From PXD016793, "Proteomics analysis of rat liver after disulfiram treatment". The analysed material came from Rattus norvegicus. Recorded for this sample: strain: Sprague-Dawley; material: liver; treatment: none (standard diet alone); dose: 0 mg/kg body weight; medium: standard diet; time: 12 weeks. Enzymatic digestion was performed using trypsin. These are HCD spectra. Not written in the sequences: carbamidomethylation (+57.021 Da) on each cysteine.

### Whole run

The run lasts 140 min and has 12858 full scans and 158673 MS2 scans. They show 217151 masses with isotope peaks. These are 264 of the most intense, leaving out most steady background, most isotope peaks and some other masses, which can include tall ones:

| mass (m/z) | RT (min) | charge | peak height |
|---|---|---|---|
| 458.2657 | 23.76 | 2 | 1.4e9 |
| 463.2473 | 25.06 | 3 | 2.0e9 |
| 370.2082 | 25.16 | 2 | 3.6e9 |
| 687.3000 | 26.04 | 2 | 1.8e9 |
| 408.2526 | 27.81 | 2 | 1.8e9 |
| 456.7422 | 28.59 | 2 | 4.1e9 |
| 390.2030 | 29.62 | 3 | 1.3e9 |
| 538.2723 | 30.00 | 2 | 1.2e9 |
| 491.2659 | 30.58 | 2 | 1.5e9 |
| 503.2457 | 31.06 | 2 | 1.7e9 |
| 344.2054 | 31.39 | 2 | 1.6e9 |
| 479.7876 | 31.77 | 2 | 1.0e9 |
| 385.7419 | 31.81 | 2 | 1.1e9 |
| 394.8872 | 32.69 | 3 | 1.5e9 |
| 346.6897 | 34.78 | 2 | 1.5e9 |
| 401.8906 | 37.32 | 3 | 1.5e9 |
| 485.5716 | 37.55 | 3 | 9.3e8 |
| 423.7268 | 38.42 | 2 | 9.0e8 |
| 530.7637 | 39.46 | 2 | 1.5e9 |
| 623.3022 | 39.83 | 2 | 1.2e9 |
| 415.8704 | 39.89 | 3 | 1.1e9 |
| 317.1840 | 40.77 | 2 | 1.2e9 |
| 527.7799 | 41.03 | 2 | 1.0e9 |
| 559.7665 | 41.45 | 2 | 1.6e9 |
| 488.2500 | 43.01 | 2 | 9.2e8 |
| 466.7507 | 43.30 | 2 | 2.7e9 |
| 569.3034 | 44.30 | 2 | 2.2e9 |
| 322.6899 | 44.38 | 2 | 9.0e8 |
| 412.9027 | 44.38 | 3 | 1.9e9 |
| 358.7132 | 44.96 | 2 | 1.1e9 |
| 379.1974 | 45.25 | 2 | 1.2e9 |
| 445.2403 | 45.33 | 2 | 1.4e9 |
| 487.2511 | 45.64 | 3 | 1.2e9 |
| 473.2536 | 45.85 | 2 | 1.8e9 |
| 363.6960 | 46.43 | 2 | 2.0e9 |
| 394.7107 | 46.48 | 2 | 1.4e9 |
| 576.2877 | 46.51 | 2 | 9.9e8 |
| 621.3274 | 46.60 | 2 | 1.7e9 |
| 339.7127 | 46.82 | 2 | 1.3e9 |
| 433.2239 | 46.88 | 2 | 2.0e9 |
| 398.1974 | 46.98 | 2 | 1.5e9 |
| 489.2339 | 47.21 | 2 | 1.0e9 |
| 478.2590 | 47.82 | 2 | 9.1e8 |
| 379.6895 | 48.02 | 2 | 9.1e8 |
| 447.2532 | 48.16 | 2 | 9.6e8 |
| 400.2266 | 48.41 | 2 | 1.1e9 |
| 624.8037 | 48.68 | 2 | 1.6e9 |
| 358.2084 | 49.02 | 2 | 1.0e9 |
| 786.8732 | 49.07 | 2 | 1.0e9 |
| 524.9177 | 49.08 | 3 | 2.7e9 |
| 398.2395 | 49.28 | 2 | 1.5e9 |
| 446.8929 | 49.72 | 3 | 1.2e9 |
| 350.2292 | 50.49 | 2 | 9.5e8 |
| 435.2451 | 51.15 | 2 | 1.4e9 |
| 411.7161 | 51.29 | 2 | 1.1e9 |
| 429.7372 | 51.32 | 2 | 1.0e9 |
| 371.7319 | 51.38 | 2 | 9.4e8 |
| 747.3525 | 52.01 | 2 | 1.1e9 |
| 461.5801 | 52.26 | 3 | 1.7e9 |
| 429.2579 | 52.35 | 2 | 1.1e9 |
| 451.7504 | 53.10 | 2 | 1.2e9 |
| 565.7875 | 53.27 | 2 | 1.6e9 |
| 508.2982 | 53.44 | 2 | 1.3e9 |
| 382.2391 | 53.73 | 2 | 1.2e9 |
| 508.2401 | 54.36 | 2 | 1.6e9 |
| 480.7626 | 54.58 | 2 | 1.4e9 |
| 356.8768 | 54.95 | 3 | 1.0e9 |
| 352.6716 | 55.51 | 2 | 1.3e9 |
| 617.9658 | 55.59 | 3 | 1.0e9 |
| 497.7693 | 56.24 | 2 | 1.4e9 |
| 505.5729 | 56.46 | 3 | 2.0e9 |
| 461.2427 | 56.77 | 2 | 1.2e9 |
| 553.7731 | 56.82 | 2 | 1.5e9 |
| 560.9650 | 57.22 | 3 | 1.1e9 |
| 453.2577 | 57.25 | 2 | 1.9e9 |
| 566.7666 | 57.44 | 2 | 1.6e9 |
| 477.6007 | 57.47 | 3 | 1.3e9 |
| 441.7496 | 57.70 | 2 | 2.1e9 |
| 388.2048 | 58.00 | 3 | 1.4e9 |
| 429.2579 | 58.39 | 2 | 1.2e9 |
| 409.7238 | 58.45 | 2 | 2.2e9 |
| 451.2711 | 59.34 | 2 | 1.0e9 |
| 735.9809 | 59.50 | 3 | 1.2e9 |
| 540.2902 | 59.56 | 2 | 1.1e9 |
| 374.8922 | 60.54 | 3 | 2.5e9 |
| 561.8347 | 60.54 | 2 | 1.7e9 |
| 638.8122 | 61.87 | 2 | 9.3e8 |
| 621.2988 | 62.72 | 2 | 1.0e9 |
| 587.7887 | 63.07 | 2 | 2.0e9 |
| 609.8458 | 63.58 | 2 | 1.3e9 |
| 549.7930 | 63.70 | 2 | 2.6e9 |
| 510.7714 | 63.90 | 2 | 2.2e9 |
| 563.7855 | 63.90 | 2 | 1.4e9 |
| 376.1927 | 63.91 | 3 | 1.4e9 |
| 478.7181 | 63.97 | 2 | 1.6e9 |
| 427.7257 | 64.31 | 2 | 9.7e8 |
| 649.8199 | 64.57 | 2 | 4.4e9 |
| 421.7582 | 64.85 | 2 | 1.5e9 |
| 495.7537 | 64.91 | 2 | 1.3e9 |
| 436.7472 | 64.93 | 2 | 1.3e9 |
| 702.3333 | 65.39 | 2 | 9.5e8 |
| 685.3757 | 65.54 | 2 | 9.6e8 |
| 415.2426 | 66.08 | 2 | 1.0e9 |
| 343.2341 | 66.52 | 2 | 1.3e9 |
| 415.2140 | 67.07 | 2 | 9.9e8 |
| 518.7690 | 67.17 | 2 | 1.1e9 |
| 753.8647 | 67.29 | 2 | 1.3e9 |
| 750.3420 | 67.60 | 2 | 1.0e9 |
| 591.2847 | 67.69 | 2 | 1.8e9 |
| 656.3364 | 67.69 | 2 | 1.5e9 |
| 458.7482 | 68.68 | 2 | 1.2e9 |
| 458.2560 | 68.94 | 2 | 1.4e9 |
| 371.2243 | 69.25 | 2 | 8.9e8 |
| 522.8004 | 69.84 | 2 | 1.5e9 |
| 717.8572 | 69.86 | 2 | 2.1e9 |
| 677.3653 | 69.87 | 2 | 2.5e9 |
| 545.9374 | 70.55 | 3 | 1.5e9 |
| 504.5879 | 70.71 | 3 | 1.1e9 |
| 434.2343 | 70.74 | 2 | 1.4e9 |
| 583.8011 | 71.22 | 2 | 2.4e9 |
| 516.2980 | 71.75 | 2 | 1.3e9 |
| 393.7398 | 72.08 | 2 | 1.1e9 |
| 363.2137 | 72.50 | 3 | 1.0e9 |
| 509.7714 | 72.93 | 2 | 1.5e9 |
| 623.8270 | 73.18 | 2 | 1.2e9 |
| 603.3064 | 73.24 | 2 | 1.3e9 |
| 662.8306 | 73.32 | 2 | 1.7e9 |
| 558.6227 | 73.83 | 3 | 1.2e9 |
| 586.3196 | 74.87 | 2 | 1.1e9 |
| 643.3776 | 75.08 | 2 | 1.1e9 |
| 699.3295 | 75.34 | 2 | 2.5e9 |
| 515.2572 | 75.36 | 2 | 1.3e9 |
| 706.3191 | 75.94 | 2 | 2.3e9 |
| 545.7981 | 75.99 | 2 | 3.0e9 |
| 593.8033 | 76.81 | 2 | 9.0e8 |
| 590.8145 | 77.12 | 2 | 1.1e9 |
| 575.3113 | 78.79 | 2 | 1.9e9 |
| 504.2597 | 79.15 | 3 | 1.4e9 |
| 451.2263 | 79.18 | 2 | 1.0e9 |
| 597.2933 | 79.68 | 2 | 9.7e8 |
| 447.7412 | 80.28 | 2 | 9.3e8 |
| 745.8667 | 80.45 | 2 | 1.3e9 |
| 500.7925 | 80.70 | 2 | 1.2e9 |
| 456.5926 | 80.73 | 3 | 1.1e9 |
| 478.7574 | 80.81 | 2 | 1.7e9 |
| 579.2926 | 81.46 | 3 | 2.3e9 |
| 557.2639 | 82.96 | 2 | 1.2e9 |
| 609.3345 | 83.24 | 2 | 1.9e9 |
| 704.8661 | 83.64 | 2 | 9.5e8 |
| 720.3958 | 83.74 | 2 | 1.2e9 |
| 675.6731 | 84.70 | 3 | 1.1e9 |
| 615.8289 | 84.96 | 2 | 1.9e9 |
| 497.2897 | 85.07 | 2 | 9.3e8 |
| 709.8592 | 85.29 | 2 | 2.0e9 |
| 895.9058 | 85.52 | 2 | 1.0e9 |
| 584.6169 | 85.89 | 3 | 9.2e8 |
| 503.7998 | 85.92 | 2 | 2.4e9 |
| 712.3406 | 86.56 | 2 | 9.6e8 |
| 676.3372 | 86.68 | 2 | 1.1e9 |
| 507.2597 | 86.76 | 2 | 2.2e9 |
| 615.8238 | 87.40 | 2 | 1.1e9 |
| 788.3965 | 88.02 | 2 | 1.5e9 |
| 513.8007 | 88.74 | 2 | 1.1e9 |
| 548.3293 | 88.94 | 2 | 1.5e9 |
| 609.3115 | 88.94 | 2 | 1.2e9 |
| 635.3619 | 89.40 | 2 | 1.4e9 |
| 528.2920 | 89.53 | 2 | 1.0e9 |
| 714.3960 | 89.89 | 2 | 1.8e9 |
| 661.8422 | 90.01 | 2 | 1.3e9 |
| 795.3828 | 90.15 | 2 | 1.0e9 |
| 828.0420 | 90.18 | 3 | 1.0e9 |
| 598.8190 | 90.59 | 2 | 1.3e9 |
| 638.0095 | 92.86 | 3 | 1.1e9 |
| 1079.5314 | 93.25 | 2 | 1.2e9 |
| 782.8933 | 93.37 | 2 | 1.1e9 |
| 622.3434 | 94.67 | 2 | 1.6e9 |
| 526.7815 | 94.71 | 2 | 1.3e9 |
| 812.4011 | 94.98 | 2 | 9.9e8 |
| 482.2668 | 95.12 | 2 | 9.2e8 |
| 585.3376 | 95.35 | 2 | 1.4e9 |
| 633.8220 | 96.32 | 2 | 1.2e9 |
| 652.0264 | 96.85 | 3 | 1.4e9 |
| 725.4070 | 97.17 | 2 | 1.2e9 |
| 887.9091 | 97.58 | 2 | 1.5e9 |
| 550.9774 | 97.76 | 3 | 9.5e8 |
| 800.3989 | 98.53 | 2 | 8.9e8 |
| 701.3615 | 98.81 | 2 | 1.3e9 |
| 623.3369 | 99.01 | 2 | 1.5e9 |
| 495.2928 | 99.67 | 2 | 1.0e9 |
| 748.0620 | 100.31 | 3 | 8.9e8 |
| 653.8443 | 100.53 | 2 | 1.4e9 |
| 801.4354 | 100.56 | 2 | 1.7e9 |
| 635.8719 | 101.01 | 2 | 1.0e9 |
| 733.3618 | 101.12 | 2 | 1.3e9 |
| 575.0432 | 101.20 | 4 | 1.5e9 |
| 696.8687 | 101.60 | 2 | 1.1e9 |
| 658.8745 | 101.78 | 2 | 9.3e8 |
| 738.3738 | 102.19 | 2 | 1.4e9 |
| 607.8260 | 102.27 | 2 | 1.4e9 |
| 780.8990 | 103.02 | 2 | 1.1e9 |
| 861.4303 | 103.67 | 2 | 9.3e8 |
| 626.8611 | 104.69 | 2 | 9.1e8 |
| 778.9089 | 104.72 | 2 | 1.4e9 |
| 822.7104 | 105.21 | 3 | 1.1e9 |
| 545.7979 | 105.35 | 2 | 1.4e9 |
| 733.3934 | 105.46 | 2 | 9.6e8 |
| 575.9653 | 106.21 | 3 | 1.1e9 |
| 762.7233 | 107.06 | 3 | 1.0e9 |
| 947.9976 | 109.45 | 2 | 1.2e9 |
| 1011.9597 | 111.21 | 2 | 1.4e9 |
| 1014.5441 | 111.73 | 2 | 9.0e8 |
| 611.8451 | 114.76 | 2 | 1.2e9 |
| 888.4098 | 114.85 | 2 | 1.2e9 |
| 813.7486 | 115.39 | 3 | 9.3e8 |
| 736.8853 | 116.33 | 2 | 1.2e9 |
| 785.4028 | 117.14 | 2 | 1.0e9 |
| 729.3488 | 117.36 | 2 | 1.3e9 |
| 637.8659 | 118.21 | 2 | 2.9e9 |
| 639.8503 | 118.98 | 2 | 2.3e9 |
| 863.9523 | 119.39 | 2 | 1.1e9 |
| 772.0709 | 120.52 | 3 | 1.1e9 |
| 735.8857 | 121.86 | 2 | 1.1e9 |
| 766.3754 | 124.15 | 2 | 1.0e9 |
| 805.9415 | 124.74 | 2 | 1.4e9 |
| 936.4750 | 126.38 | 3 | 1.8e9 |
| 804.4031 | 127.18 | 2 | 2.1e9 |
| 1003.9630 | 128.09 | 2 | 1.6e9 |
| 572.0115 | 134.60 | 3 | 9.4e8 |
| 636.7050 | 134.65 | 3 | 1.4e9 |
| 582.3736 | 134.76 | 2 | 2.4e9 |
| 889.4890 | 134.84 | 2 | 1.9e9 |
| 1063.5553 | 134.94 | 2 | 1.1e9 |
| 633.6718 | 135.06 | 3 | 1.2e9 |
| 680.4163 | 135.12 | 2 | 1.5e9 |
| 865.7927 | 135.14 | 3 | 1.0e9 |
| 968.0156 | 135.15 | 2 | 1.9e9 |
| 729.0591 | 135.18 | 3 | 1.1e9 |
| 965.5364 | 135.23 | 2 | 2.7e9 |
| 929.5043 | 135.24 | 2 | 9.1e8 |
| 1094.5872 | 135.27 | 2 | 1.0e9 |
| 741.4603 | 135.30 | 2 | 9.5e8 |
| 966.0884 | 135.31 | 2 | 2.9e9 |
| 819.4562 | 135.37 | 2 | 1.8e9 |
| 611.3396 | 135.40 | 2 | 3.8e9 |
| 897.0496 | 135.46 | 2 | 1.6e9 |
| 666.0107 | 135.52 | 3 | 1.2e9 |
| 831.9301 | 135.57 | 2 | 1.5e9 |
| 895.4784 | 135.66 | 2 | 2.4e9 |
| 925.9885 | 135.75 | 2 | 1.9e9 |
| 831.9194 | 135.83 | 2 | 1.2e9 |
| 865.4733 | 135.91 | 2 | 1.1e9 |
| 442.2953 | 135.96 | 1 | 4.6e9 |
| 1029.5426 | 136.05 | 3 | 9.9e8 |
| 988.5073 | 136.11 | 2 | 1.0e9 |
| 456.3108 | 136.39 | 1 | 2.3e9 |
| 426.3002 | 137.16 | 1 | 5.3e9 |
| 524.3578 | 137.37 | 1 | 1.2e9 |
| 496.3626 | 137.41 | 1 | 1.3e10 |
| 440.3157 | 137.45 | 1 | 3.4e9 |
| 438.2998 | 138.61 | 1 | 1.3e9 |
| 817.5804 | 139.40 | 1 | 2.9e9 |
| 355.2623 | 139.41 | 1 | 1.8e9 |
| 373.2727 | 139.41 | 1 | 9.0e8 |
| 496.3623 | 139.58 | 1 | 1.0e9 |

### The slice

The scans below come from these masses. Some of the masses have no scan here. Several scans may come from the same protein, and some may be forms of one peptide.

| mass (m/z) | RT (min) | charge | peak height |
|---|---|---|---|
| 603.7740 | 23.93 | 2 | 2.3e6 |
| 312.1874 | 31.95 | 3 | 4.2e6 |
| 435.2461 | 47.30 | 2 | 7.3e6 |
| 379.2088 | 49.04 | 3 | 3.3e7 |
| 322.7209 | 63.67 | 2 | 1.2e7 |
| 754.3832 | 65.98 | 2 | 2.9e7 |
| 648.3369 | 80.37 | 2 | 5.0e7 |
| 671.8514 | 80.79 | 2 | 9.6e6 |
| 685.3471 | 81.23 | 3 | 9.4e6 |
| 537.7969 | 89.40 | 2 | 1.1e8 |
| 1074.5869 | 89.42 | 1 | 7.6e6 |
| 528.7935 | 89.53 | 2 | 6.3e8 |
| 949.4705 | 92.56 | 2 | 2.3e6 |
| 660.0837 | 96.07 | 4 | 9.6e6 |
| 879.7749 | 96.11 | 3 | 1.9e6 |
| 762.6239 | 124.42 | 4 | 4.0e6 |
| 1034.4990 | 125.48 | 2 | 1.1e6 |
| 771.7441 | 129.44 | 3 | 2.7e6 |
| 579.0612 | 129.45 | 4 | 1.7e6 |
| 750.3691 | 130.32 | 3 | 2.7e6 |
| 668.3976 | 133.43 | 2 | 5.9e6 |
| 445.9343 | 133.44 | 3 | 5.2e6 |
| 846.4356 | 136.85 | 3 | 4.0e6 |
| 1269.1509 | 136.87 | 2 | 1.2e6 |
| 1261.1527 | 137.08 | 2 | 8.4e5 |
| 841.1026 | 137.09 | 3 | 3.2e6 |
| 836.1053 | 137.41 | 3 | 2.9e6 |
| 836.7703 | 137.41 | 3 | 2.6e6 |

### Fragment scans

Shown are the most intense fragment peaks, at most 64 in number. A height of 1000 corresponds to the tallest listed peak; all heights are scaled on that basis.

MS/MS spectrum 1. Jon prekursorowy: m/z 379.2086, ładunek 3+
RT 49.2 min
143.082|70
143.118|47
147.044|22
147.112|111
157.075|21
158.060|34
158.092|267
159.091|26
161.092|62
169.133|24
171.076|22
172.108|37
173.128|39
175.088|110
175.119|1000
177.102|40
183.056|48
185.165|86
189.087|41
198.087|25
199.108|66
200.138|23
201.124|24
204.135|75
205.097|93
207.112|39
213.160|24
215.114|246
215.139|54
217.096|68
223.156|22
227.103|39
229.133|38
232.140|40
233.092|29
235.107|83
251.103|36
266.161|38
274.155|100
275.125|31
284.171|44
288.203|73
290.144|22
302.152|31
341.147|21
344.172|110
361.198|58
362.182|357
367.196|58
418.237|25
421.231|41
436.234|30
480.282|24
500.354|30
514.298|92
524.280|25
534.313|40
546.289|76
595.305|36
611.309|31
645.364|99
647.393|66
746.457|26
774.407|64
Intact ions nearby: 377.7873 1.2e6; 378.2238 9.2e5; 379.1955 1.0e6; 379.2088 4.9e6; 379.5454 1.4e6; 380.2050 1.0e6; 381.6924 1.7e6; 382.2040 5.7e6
Ranked matches: unknown

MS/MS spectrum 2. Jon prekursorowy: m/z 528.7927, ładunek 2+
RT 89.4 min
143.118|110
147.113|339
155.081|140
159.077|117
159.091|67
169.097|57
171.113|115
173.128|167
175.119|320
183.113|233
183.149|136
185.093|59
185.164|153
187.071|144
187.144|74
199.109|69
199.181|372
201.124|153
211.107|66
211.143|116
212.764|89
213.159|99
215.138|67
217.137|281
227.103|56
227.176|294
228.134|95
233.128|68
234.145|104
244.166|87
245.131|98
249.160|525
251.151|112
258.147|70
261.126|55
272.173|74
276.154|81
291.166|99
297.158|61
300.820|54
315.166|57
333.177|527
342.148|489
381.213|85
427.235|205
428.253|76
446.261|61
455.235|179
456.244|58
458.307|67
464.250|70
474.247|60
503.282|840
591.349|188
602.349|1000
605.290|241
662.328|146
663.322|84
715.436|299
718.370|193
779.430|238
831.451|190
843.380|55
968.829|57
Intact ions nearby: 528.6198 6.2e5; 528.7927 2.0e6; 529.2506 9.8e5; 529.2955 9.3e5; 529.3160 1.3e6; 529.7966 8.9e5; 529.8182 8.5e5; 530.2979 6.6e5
Ranked matches:
1) [-18.0106]-EVMIVGIGEK: 0.75
From: ATP synthase F(1) complex subunit gamma, mitochondrial (Atp5f1c, P35435), if the peptide is right
Labelled peaks: 147.11 [y1], 183.11 [a2], 211.11 [b2], 228.13 [int(GIG)], 258.15 [y2-H2O], 276.15 [y2], 315.17 [y3-H2O], 333.18 [y3], 342.15 [b3], 427.24 [a4], 428.25 [y4-H2O], 446.26 [y4], 455.24 [b4], 503.28 [y5], 602.35 [y6], 715.44 [y7]

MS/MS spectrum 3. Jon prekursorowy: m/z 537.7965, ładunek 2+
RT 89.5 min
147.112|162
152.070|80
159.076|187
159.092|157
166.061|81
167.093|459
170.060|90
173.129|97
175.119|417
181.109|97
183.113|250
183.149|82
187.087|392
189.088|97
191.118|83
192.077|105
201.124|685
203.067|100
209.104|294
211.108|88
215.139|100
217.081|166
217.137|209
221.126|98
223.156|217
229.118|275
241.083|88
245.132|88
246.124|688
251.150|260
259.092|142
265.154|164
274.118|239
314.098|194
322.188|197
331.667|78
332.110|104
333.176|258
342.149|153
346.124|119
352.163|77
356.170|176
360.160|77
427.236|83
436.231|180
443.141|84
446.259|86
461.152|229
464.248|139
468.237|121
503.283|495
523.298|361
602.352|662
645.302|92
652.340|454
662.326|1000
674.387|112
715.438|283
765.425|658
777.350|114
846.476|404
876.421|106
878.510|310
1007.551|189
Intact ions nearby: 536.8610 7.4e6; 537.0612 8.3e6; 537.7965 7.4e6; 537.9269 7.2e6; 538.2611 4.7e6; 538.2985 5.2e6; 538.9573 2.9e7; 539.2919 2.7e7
Ranked matches:
1) EVMIVGIGEK: 0.99
From: ATP synthase F(1) complex subunit gamma, mitochondrial (Atp5f1c, P35435)
Labelled peaks: 147.11 [y1], 201.12 [a2], 211.11 [b2-H2O], 229.12 [b2], 333.18 [y3], 342.15 [b3-H2O], 360.16 [b3], 446.26 [y4], 503.28 [y5], 602.35 [y6], 715.44 [y7], 846.48 [y8]

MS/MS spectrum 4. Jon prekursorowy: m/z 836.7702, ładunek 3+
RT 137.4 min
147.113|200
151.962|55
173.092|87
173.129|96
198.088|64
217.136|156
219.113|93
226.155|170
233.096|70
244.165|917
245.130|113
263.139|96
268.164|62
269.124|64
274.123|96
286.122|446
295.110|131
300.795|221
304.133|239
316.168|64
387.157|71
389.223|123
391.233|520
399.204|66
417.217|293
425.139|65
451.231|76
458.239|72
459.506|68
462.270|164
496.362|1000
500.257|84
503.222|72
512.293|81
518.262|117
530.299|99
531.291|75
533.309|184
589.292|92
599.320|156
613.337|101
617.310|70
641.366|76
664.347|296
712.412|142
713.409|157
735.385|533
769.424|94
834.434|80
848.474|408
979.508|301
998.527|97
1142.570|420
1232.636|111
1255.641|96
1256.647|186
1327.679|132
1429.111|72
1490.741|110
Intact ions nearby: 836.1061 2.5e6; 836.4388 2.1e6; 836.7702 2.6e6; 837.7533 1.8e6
Ranked matches:
1) ATMLLTVGGTAYAIYMLAMAAFPK at M+3: 0.99
From: Cytochrome c oxidase subunit 7A2, mitochondrial (Cox7a2, P35171)
Labelled peaks: 147.11 [y1], 173.09 [b2], 217.14 [int(ML-CO)], 219.11 [int(AF)], 226.16 [y2-H2O], 233.10 [int(TM)], 244.17 [y2], 245.13 [int(ML)], 274.12 [int(AMA)], 286.12 [b3-H2O], 295.11 [int(YM)], 304.13 [b3], 316.17 [int(MLA)], 389.22 [a4], 391.23 [y3], 399.20 [b4-H2O], 417.22 [b4], 462.27 [y4], 512.29 [b5-H2O], 530.30 [b5], 533.31 [y5], 613.34 [b6-H2O], 664.35 [y6], 712.41 [b7-H2O], 713.41 [b7-H2O isotope], 735.39 [y7], 769.42 [b8-H2O], 848.47 [y8], 979.51 [y9], 998.53 [b11-H2O], 1142.57 [y10], 1232.64 [b13-H2O], 1255.64 [y11], 1256.65 [y11 isotope]

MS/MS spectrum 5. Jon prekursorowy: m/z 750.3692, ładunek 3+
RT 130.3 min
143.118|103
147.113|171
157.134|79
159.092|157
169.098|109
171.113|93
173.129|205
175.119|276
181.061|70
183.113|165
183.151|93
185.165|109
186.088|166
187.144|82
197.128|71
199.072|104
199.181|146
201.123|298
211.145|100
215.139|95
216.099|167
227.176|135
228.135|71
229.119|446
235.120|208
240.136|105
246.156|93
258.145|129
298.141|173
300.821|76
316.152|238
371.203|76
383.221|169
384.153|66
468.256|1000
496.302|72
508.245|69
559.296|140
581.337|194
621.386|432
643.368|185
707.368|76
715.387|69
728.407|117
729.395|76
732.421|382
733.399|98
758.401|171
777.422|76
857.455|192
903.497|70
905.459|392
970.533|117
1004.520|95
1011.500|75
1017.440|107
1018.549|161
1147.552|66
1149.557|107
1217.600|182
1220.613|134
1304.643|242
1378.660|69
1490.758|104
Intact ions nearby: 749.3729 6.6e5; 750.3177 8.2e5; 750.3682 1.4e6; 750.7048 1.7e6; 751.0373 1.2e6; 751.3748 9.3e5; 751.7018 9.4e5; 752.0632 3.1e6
Ranked matches:
1) LDSLGLCSVSCSLEFIPHSK: 0.99
From: Translational activator of cytochrome c oxidase 1 (Taco1, B2RYT9)
Labelled peaks: 147.11 [y1], 201.12 [a2], 229.12 [b2], 240.14 [int(SLG-H2O)], 258.15 [int(SLG)], 298.14 [b3-H2O], 316.15 [b3], 371.20 [y3], 468.26 [y4], 581.34 [y5], 728.41 [y6], 857.46 [y7], 970.53 [y8], 1217.60 [y10], 1304.64 [y11], 1490.76 [y13]

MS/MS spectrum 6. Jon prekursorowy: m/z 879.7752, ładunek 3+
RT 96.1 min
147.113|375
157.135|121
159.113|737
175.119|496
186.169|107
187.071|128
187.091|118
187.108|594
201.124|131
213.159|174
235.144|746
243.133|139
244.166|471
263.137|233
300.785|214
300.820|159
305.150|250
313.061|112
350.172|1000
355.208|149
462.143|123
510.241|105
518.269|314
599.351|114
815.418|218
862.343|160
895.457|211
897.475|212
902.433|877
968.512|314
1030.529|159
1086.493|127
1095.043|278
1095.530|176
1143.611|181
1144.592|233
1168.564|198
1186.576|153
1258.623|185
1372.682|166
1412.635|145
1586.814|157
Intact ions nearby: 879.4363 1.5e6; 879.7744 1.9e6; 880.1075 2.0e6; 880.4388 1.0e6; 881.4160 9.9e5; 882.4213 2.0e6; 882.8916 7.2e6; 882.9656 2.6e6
Ranked matches:
1) SVYVGEETSVTLNDLKPATDYHAK: 0.99
From: Fibronectin type III domain containing 3a (Fndc3a, A0A8I6AXU9)
Labelled peaks: 147.11 [y1], 159.11 [a2], 187.07 [int(GE)], 187.11 [b2], 201.12 [y2-NH3], 235.14 [int(VY-CO)], 263.14 [int(VY)], 350.17 [b3], 355.21 [y3], 518.27 [y4], 902.43 [y8], 1030.53 [y9], 1095.04 [y20++], 1143.61 [y10], 1372.68 [y12], 1586.81 [y14]

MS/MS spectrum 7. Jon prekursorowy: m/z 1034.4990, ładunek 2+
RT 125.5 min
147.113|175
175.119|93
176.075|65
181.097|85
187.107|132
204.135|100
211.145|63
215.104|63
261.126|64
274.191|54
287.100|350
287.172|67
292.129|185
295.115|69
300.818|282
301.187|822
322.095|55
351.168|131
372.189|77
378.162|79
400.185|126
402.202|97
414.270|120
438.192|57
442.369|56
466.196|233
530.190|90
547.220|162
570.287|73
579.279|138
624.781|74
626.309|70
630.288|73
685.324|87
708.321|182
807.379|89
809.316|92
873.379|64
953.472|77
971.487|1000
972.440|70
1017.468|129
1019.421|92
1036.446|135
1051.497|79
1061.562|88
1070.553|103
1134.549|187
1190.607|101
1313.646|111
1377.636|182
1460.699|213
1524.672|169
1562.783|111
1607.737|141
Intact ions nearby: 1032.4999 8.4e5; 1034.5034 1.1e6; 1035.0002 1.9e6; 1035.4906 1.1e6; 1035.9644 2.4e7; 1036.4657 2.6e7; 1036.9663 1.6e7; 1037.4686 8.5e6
Ranked matches:
1) DVYQGSEVECTVSSLLPGK: 0.99
From: Fibronectin type III domain containing 3a (Fndc3a, A0A8I6AXU9)
Labelled peaks: 147.11 [y1], 187.11 [a2], 204.14 [y2], 215.10 [b2], 301.19 [y3], 378.16 [b3], 414.27 [y4], 1061.56 [y10], 1190.61 [y11], 1562.78 [y15]

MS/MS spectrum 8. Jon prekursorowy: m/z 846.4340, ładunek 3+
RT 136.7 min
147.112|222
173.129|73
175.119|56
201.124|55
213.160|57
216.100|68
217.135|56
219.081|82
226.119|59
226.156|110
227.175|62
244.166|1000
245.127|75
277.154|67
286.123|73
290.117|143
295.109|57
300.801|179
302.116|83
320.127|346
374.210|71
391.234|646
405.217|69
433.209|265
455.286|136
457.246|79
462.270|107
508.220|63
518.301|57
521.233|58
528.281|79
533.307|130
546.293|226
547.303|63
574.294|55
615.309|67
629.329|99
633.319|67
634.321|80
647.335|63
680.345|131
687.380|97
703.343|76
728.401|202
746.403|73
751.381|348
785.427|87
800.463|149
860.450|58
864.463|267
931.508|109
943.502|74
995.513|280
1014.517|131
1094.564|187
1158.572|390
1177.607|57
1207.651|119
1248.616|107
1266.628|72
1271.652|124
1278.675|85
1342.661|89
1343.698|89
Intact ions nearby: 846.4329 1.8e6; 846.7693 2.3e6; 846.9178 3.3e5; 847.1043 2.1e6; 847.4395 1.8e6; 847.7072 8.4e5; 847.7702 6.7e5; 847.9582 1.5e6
Ranked matches:
1) ATM[+15.9949]LLTVGGTAYAIYMLAM[+15.9949]AAFPK: 0.99
From: Cytochrome c oxidase subunit 7A2, mitochondrial (Cox7a2, P35171)
Labelled peaks: 147.11 [y1], 173.13 [int(TV-CO)], 201.12 [int(TV)], 217.14 [int(FP-CO)], 219.08 [int(AM[+15.9949])], 226.16 [y2-H2O], 227.18 [int(LL)], 244.17 [y2], 245.13 [int(FP)], 277.15 [int(IY)], 290.12 [int(AM[+15.9949]A)], 295.11 [int(YM)], 302.12 [b3-H2O], 320.13 [b3], 374.21 [y3-NH3], 391.23 [y3], 405.22 [a4], 433.21 [b4], 462.27 [y4], 518.30 [a5], 528.28 [b5-H2O], 533.31 [y5], 546.29 [b5], 629.33 [b6-H2O], 647.34 [b6], 680.35 [y6], 687.38 [y7-CH4SO], 728.40 [b7-H2O], 746.40 [b7], 751.38 [y7], 785.43 [b8-H2O], 800.46 [y8-CH4SO], 860.45 [b9], 864.46 [y8], 931.51 [y9-CH4SO], 943.50 [b10-H2O], 995.51 [y9], 1014.52 [b11-H2O], 1094.56 [y10-CH4SO], 1158.57 [y10], 1177.61 [b12-H2O], 1207.65 [y11-CH4SO], 1248.62 [b13-H2O], 1266.63 [b13], 1271.65 [y11]

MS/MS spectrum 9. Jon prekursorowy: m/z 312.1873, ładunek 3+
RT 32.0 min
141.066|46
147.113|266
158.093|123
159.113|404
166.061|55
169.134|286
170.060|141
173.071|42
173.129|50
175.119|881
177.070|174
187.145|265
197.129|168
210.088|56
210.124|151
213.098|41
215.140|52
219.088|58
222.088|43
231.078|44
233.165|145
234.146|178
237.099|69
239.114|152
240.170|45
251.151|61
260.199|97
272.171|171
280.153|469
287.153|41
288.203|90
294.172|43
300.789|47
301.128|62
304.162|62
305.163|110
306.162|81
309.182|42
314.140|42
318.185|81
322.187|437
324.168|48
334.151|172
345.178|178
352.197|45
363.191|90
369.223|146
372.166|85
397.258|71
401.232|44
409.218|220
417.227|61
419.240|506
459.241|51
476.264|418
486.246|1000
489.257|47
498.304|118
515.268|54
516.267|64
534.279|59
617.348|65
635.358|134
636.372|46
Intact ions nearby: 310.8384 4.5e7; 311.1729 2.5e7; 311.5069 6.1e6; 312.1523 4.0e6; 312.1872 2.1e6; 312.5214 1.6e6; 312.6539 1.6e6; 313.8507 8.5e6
Ranked matches:
1) LSVHTHLK: 0.99
From: WASH complex subunit 4 (Washc4, A0ABK0LHS6)
Labelled peaks: 147.11 [y1], 173.13 [a2], 210.12 [b4-H2O++], 260.20 [y2], 309.18 [y5-H2O++], 318.19 [y5++], 397.26 [y3], 419.24 [b4-H2O], 498.30 [y4], 617.35 [y5-H2O], 635.36 [y5]

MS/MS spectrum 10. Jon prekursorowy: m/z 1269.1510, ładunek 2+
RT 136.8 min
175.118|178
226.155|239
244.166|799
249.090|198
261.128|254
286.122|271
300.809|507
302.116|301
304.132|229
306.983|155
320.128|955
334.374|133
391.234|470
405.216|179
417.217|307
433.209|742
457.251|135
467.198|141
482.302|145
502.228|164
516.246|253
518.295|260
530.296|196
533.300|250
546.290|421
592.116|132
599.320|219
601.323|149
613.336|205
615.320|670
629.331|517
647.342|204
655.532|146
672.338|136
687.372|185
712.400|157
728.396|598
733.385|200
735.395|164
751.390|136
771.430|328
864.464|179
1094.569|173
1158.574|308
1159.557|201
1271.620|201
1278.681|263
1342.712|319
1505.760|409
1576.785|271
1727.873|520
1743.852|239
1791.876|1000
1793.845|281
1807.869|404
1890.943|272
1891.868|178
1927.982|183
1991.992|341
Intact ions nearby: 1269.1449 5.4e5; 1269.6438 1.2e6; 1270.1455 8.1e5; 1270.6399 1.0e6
The same neutral mass as scan 8, at another charge and at about the same time. Shared peaks include that scan's b5, b6, y2, y3, y5, y7, y8 and y10.
Ranked matches:
1) ATM[+15.9949]LLTVGGTAYAIYMLAM[+15.9949]AAFPK: 0.98
From: Cytochrome c oxidase subunit 7A2, mitochondrial (Cox7a2, P35171)
Labelled peaks: 226.16 [y2-H2O], 244.17 [y2], 249.09 [int(TM[+15.9949])], 261.13 [int(M[+15.9949]L)], 302.12 [b3-H2O], 320.13 [b3], 391.23 [y3], 405.22 [a4], 433.21 [b4], 533.30 [y5], 546.29 [b5], 629.33 [b6-H2O], 647.34 [b6], 728.40 [b7-H2O], 751.39 [y7], 864.46 [y8], 1094.57 [y10-CH4SO], 1158.57 [y10], 1342.71 [y12], 1505.76 [y13], 1576.79 [y14], 1727.87 [y17-CH4SO], 1791.88 [y17], 1890.94 [y18], 1991.99 [y19]

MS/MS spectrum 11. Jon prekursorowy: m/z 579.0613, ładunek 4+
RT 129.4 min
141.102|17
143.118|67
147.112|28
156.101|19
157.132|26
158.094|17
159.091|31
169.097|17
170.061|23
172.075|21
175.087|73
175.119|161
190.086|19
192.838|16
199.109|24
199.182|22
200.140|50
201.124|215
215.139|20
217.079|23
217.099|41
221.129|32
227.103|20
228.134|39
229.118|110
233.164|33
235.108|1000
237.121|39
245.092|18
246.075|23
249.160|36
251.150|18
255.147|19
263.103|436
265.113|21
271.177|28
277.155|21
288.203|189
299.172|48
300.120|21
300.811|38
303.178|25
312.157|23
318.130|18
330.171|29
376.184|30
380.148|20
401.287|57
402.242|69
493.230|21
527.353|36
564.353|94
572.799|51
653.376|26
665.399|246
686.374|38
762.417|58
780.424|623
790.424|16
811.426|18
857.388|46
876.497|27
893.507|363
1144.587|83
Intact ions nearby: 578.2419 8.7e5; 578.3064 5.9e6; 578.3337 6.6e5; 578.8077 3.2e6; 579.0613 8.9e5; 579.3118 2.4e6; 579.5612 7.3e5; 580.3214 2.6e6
Ranked matches:
1) DITDTLVAINIPEGAHHLDLR: 0.90
From: Lysosomal Pro-X carboxypeptidase (Prcp, D4AA31)
Labelled peaks: 158.09 [y1-NH3], 175.12 [y1], 201.12 [a2], 229.12 [b2], 271.18 [y2-NH3], 288.20 [y2], 312.16 [b3-H2O], 330.17 [b3], 572.80 [y10++], 653.38 [y5], 790.42 [y6], 811.43 [b8-H2O], 1144.59 [y10]
Likely also present: DFIDTYLLR, 2+, precursor 578.31. Ions: 263.10 [b2], 401.29 [y3], 564.35 [y4], 665.40 [y5], 780.42 [y6], 893.51 [y7]

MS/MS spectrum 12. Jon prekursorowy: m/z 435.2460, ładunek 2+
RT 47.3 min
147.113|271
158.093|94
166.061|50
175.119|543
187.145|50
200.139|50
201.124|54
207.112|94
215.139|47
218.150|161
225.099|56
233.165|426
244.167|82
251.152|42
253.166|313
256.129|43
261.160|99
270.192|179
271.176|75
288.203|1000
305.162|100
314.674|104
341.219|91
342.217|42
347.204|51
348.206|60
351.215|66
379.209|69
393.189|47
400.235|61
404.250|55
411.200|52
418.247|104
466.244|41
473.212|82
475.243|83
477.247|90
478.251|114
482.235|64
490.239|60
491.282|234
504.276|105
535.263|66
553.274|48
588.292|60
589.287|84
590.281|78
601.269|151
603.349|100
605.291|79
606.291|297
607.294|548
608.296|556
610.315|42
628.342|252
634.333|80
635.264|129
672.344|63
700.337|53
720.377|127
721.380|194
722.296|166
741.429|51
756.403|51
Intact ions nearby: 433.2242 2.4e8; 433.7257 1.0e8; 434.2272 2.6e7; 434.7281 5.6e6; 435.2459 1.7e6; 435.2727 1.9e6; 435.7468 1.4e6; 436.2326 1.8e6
Ranked matches:
1) GAIHSSVAK: 0.99
From: ATP synthase F(1) complex subunit gamma, mitochondrial (Atp5f1c, P35435)
Labelled peaks: 147.11 [y1], 200.14 [y2-H2O], 201.12 [y2-NH3], 218.15 [y2], 314.67 [y6++], 351.22 [a4], 379.21 [b4], 404.25 [y4], 466.24 [b5], 491.28 [y5], 535.26 [b6-H2O], 553.27 [b6], 628.34 [y6], 634.33 [b7-H2O], 741.43 [y7]

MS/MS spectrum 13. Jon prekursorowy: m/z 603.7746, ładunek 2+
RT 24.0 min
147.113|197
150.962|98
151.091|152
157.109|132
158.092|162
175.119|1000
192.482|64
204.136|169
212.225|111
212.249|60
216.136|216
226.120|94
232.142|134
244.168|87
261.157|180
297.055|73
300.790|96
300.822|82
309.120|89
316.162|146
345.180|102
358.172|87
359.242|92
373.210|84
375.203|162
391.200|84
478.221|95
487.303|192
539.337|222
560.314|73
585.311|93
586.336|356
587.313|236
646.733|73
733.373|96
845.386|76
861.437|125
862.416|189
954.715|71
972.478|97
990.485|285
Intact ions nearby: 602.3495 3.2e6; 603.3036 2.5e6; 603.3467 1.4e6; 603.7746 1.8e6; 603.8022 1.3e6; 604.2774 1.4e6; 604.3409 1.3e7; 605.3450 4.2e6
Ranked matches:
1) ESQEMDSRPK: 0.99
From: Adaptin ear-binding coat-associated protein 1 (Necap1, P69682)
Labelled peaks: 147.11 [y1], 244.17 [y2], 487.30 [y4], 585.31 [y5-NH3], 733.37 [y6], 845.39 [y7-NH3], 862.42 [y7], 990.49 [y8]

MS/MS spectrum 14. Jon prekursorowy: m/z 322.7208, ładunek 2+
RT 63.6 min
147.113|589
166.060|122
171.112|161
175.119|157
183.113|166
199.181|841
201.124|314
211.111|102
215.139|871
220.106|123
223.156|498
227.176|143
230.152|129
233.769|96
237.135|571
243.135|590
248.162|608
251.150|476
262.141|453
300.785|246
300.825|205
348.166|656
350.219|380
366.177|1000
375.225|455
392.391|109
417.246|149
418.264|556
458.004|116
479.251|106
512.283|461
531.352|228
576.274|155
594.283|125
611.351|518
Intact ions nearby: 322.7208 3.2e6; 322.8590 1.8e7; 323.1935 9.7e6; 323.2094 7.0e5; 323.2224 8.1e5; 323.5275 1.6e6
Ranked matches: unknown

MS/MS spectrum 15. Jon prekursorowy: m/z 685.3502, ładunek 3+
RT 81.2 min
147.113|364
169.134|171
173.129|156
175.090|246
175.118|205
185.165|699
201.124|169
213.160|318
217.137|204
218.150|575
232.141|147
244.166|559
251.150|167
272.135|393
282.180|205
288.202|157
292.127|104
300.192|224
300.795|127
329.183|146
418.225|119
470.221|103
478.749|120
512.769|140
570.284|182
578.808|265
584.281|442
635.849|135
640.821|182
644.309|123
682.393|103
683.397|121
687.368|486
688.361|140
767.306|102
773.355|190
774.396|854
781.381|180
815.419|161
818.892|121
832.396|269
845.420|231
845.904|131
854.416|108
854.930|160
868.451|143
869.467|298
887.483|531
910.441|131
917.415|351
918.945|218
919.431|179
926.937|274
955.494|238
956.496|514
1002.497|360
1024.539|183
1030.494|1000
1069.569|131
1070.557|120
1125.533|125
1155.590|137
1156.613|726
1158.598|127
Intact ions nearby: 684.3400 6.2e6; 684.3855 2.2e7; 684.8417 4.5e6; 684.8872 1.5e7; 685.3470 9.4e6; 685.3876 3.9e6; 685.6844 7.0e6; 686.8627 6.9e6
Ranked matches:
1) RDPFQESGLHLSPTAAEAK: 0.99
From: Na(+)/H(+) exchange regulatory cofactor NHE-RF2 (Nherf2, Q920G2)
Labelled peaks: 147.11 [y1], 201.12 [y2-NH3], 218.15 [y2], 251.15 [int(LH)], 272.14 [b2], 329.18 [y3-H2O], 418.23 [y4], 470.22 [int(PTAAE)], 512.77 [y10++], 584.28 [b10++], 640.82 [b11++], 644.31 [b5], 687.37 [y7], 773.36 [b6], 774.40 [y8], 818.89 [b15++], 845.42 [b16-H2O++], 845.90 [b16-NH3++], 854.42 [b16++], 869.47 [y9-H2O], 887.48 [y9], 910.44 [b17-NH3++], 917.42 [b8], 918.95 [b17++], 1002.50 [a9], 1024.54 [y10], 1030.49 [b9]

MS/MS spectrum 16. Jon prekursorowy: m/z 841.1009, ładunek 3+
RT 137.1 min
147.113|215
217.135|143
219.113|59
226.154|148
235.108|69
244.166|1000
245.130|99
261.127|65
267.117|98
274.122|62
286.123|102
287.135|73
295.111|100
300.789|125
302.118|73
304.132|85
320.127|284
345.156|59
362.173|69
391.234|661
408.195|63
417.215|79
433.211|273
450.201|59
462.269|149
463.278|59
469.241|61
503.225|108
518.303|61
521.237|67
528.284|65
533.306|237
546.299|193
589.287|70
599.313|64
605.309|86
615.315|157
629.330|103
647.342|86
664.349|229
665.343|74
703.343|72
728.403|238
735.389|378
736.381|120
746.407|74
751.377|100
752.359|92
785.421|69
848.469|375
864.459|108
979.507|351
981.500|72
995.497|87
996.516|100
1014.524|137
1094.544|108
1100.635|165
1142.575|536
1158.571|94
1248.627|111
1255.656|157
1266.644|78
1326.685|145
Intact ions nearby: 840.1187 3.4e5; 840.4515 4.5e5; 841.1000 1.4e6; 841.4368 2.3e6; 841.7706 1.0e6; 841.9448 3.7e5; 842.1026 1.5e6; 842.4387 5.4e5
Against scan 8, this peptide measures about 16.00 Da lighter. Shared peaks include that scan's b6, b7, b13, y1, y2, y3, y4 and y5. Shifted by that mass: that scan's y6 to 664.35, y7 to 735.39, y8 to 848.47, y9 to 979.51, y10 to 1142.58.
Ranked matches:
1) ATM[+15.9949]LLTVGGTAYAIYMLAMAAFPK: 0.99
From: Cytochrome c oxidase subunit 7A2, mitochondrial (Cox7a2, P35171)
Labelled peaks: 147.11 [y1], 217.14 [int(ML-CO)], 219.11 [int(AF)], 226.15 [y2-H2O], 235.11 [int(AY)], 244.17 [y2], 245.13 [int(ML)], 261.13 [int(M[+15.9949]L)], 267.12 [int(YM-CO)], 274.12 [int(AMA)], 287.14 [int(GGTA)], 295.11 [int(YM)], 302.12 [b3-H2O], 320.13 [b3], 345.16 [int(AMAA)], 362.17 [int(TM[+15.9949]L)], 391.23 [y3], 408.20 [int(IYM)], 433.21 [b4], 462.27 [y4], 518.30 [a5], 528.28 [b5-H2O], 533.31 [y5], 546.30 [b5], 629.33 [b6-H2O], 647.34 [b6], 664.35 [y6], 728.40 [b7-H2O], 735.39 [y7], 746.41 [b7], 785.42 [b8-H2O], 848.47 [y8], 979.51 [y9], 1014.52 [b11-H2O], 1142.58 [y10], 1248.63 [b13-H2O], 1255.66 [y11], 1266.64 [b13], 1326.69 [y12]

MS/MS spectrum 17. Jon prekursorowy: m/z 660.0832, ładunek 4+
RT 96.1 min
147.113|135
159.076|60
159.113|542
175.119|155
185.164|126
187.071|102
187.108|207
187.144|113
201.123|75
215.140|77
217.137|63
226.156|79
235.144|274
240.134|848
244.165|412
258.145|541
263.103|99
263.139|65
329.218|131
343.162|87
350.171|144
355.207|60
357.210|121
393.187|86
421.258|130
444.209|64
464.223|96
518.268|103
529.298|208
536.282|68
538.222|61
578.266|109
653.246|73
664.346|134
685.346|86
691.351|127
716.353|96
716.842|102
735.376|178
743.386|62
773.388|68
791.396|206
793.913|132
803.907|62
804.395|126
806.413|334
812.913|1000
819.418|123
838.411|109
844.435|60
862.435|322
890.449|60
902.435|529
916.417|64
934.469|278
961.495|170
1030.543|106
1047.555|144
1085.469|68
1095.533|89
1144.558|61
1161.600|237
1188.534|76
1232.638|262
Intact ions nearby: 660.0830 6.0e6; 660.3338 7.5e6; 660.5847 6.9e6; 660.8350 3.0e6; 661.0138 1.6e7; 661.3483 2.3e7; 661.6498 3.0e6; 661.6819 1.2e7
Same neutral mass as scan 6, in a different charge state and at about the same time. The peaks in common include scan 6's b2, b3, y1, y3, y4, y8 and y9.
Ranked matches:
1) SVYVGEETSVTLNDLKPATDYHAK: 0.90
From: Fibronectin type III domain containing 3a (Fndc3a, A0A8I6AXU9)
Labelled peaks: 147.11 [y1], 159.11 [a2], 187.11 [b2], 201.12 [y2-NH3], 350.17 [b3], 355.21 [y3], 518.27 [y4], 743.39 [y13++], 793.91 [y14++], 902.44 [y8], 1030.54 [y9], 1144.56 [y21++]
Likely also present: KETAVFDAVMICSGHHVYPHLPK, 4+, precursor 659.83. Ions: 244.17 [y2], 258.15 [b2], 529.30 [b5], 791.40 [b7], 862.44 [b8], 961.50 [b9]

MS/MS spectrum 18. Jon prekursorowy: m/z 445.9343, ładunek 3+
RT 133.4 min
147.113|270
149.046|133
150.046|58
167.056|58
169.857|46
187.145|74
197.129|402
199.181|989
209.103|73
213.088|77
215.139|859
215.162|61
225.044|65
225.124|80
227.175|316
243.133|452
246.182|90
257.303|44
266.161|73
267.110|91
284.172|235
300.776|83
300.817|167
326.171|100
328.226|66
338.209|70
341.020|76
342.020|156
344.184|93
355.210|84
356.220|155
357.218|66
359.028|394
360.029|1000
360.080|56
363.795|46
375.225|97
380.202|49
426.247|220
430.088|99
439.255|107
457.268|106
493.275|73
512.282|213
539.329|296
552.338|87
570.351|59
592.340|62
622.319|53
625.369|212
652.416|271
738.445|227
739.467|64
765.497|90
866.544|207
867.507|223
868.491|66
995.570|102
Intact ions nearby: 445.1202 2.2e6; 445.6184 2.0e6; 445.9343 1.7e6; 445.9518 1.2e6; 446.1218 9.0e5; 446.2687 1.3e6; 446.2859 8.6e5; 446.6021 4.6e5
Ranked matches:
1) ELLLEILHEVK: 0.99
From: ERO1-like protein alpha (Ero1a, Q8R4A1)
Labelled peaks: 147.11 [y1], 215.14 [a2], 225.12 [b2-H2O], 243.13 [b2], 246.18 [y2], 328.23 [a3], 338.21 [b3-H2O], 356.22 [b3], 357.22 [y3-H2O], 375.23 [y3], 493.28 [int(EILH)], 512.28 [y4], 625.37 [y5], 738.45 [y6], 867.51 [y7]

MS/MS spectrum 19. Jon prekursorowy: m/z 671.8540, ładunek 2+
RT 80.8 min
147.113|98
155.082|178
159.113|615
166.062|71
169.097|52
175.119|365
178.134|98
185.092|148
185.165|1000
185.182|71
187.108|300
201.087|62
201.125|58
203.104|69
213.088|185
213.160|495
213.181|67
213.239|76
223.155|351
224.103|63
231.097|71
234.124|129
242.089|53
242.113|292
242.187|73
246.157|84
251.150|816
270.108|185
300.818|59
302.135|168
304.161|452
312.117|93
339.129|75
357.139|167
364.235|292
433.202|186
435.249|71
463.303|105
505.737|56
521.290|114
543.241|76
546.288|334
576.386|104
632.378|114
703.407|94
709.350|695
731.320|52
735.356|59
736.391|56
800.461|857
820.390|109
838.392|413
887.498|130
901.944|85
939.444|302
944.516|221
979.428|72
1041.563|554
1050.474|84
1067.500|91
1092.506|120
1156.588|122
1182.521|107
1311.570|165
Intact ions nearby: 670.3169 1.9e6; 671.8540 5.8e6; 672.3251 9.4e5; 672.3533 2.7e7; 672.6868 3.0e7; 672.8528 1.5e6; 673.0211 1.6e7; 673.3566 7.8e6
Ranked matches:
1) SVDPGSPASLSGLR: 0.99
From: Na(+)/H(+) exchange regulatory cofactor NHE-RF2 (Nherf2, Q920G2)
Labelled peaks: 159.11 [a2], 169.10 [b2-H2O], 175.12 [y1], 187.11 [b2], 224.10 [int(PGS-H2O)], 242.11 [int(PGS)], 270.11 [int(DPG)], 302.14 [b3], 357.14 [int(DPGS)], 435.25 [y9-H2O++], 521.29 [y11++], 543.24 [b6], 632.38 [y6], 703.41 [y7], 800.46 [y8], 887.50 [y9], 944.52 [y10], 1041.56 [y11], 1156.59 [y12]

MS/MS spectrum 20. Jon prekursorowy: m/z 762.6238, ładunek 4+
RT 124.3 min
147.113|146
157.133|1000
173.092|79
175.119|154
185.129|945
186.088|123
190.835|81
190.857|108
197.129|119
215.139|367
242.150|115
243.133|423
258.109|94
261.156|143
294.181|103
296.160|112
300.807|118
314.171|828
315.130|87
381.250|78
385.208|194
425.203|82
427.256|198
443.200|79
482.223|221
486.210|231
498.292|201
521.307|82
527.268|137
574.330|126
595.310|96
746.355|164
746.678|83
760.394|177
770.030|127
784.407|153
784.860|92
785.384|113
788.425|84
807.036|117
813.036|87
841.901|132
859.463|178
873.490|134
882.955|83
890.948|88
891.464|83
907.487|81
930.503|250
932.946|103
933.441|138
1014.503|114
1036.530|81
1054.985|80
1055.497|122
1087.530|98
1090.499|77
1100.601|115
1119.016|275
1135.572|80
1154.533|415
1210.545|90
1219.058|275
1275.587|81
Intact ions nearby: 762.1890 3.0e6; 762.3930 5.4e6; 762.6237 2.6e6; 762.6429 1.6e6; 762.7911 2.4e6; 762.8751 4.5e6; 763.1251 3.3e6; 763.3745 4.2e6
Ranked matches:
1) ALELAIEAGAEDVREAEDEEEEKNLFK: 0.99
From: Translational activator of cytochrome c oxidase 1 (Taco1, B2RYT9)
Labelled peaks: 147.11 [y1], 157.13 [a2], 185.13 [b2], 215.14 [int(LE-CO)], 243.13 [int(LE)], 258.11 [int(EAG)], 261.16 [y4++], 294.18 [y2], 296.16 [b3-H2O], 314.17 [b3], 385.21 [int(AIEA)], 427.26 [b4], 498.29 [b5], 521.31 [y4], 746.36 [y19+++], 770.03 [y20+++], 784.41 [b15++], 813.04 [y21+++], 907.49 [y7], 932.95 [y15++], 933.44 [b18-NH3++], 1036.53 [y8], 1054.99 [y17++], 1090.50 [y18++], 1119.02 [y19++], 1154.53 [y20++], 1210.55 [y21-NH3++], 1219.06 [y21++], 1275.59 [y22++]

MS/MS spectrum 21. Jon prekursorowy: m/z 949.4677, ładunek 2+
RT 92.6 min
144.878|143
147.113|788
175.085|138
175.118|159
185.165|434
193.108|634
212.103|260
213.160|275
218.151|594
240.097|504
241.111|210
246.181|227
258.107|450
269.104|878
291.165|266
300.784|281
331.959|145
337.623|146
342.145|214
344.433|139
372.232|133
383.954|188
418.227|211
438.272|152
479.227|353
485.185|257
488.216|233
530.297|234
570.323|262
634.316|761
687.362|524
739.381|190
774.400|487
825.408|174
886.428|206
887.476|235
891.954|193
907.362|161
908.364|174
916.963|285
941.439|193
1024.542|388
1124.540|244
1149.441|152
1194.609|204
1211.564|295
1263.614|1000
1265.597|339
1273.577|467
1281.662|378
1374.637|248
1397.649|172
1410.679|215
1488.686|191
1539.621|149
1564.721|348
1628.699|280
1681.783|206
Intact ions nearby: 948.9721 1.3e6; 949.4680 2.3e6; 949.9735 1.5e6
Relative to scan 15, this peptide measures about 156.11 Da lighter. The peaks in common include that scan's y1, y2, y4, y7, y8, y9 and y10.
Ranked matches:
1) DPFQESGLHLSPTAAEAK: 0.99
From: Na(+)/H(+) exchange regulatory cofactor NHE-RF2 (Nherf2, Q920G2)
Labelled peaks: 147.11 [y1], 218.15 [y2], 342.15 [b3-H2O], 418.23 [y4], 488.22 [b4], 687.36 [y7], 774.40 [y8], 887.48 [y9], 891.95 [y17++], 1024.54 [y10], 1124.54 [b10], 1211.56 [b11], 1281.66 [y13]

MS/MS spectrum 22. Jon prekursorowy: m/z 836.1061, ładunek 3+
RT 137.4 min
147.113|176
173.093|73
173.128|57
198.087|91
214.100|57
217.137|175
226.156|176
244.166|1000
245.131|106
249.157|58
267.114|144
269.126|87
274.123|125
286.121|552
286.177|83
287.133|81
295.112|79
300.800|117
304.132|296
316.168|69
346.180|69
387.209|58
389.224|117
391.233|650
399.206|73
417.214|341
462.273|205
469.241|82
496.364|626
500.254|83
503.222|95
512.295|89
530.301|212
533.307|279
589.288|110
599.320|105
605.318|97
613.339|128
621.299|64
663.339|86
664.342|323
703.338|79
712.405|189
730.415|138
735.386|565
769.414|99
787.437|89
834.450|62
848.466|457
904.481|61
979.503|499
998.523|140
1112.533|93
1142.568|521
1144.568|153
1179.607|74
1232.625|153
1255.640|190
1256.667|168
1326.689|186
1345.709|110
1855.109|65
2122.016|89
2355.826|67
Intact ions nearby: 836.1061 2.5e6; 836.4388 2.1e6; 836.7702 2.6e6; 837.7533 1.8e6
Ranked matches:
1) ATMLLTVGGTAYAIYMLAMAAFPK at M+1: 0.99
From: Cytochrome c oxidase subunit 7A2, mitochondrial (Cox7a2, P35171)
Labelled peaks: 147.11 [y1], 173.09 [b2], 217.14 [int(ML-CO)], 226.16 [y2-H2O], 244.17 [y2], 245.13 [int(ML)], 267.11 [int(YM-CO)], 274.12 [int(AMA)], 286.12 [b3-H2O], 287.13 [int(GGTA)], 295.11 [int(YM)], 304.13 [b3], 316.17 [int(MLA)], 346.18 [int(TML)], 391.23 [y3], 399.21 [b4-H2O], 417.21 [b4], 462.27 [y4], 512.30 [b5-H2O], 530.30 [b5], 533.31 [y5], 613.34 [b6-H2O], 664.34 [y6], 712.41 [b7-H2O], 730.42 [b7], 735.39 [y7], 769.41 [b8-H2O], 787.44 [b8], 848.47 [y8], 979.50 [y9], 998.52 [b11-H2O], 1142.57 [y10], 1179.61 [b12], 1232.63 [b13-H2O], 1255.64 [y11], 1326.69 [y12], 1345.71 [b14-H2O]

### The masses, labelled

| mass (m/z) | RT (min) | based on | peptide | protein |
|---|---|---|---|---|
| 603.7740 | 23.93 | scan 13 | ESQEMDSRPK | Necap1 |
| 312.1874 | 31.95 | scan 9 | LSVHTHLK | Washc4 |
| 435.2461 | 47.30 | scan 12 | GAIHSSVAK | Atp5f1c |
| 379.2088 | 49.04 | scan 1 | unknown | - |
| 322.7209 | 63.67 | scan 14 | unknown | - |
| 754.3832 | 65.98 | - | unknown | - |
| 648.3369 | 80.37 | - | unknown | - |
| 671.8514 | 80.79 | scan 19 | SVDPGSPASLSGLR | Nherf2 |
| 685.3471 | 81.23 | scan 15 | RDPFQESGLHLSPTAAEAK | Nherf2 |
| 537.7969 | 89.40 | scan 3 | EVMIVGIGEK | Atp5f1c |
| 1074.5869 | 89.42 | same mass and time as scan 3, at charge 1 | EVMIVGIGEK | Atp5f1c |
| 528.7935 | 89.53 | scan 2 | [-18.0106]-EVMIVGIGEK (uncertain) | Atp5f1c, if the peptide is right |
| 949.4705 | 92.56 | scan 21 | DPFQESGLHLSPTAAEAK | Nherf2 |
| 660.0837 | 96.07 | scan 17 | SVYVGEETSVTLNDLKPATDYHAK | Fndc3a |
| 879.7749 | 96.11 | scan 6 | SVYVGEETSVTLNDLKPATDYHAK | Fndc3a |
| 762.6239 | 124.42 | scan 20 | ALELAIEAGAEDVREAEDEEEEKNLFK | Taco1 |
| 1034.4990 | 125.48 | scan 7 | DVYQGSEVECTVSSLLPGK | Fndc3a |
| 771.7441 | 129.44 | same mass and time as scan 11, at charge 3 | DITDTLVAINIPEGAHHLDLR | Prcp |
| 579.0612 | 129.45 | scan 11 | DITDTLVAINIPEGAHHLDLR | Prcp |
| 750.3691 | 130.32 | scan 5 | LDSLGLCSVSCSLEFIPHSK | Taco1 |
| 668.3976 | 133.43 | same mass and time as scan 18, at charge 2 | ELLLEILHEVK | Ero1a |
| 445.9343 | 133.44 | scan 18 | ELLLEILHEVK | Ero1a |
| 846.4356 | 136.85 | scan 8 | ATM[+15.9949]LLTVGGTAYAIYMLAM[+15.9949]AAFPK | Cox7a2 |
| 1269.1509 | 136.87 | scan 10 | ATM[+15.9949]LLTVGGTAYAIYMLAM[+15.9949]AAFPK | Cox7a2 |
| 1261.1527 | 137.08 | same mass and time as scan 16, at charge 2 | ATM[+15.9949]LLTVGGTAYAIYMLAMAAFPK | Cox7a2 |
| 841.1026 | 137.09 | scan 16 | ATM[+15.9949]LLTVGGTAYAIYMLAMAAFPK | Cox7a2 |
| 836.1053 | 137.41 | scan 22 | ATMLLTVGGTAYAIYMLAMAAFPK at M+1 | Cox7a2 |
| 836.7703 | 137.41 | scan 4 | ATMLLTVGGTAYAIYMLAMAAFPK at M+3 | Cox7a2 |

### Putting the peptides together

- Scans 3 and 12: 2 peptides of ATP synthase F(1) complex subunit gamma, mitochondrial (Atp5f1c, P35435). These scans cover residues 79-87 and 102-111 of its 273 residues. Scan 2 may belong here too.
- Scans 5 and 20: 2 peptides of Translational activator of cytochrome c oxidase 1 (Taco1, B2RYT9). These scans cover residues 203-229 and 244-263 of its 295 residues.
- Scans 6, 7 and 17: 2 peptides of Fibronectin type III domain containing 3a (Fndc3a, A0A8I6AXU9). These scans cover residues 343-366 and 731-749 of its 1218 residues.
- Scans 15, 19 and 21: 3 peptides of Na(+)/H(+) exchange regulatory cofactor NHE-RF2 (Nherf2, Q920G2). These scans cover residues 178-191 and 292-310 of its 337 residues.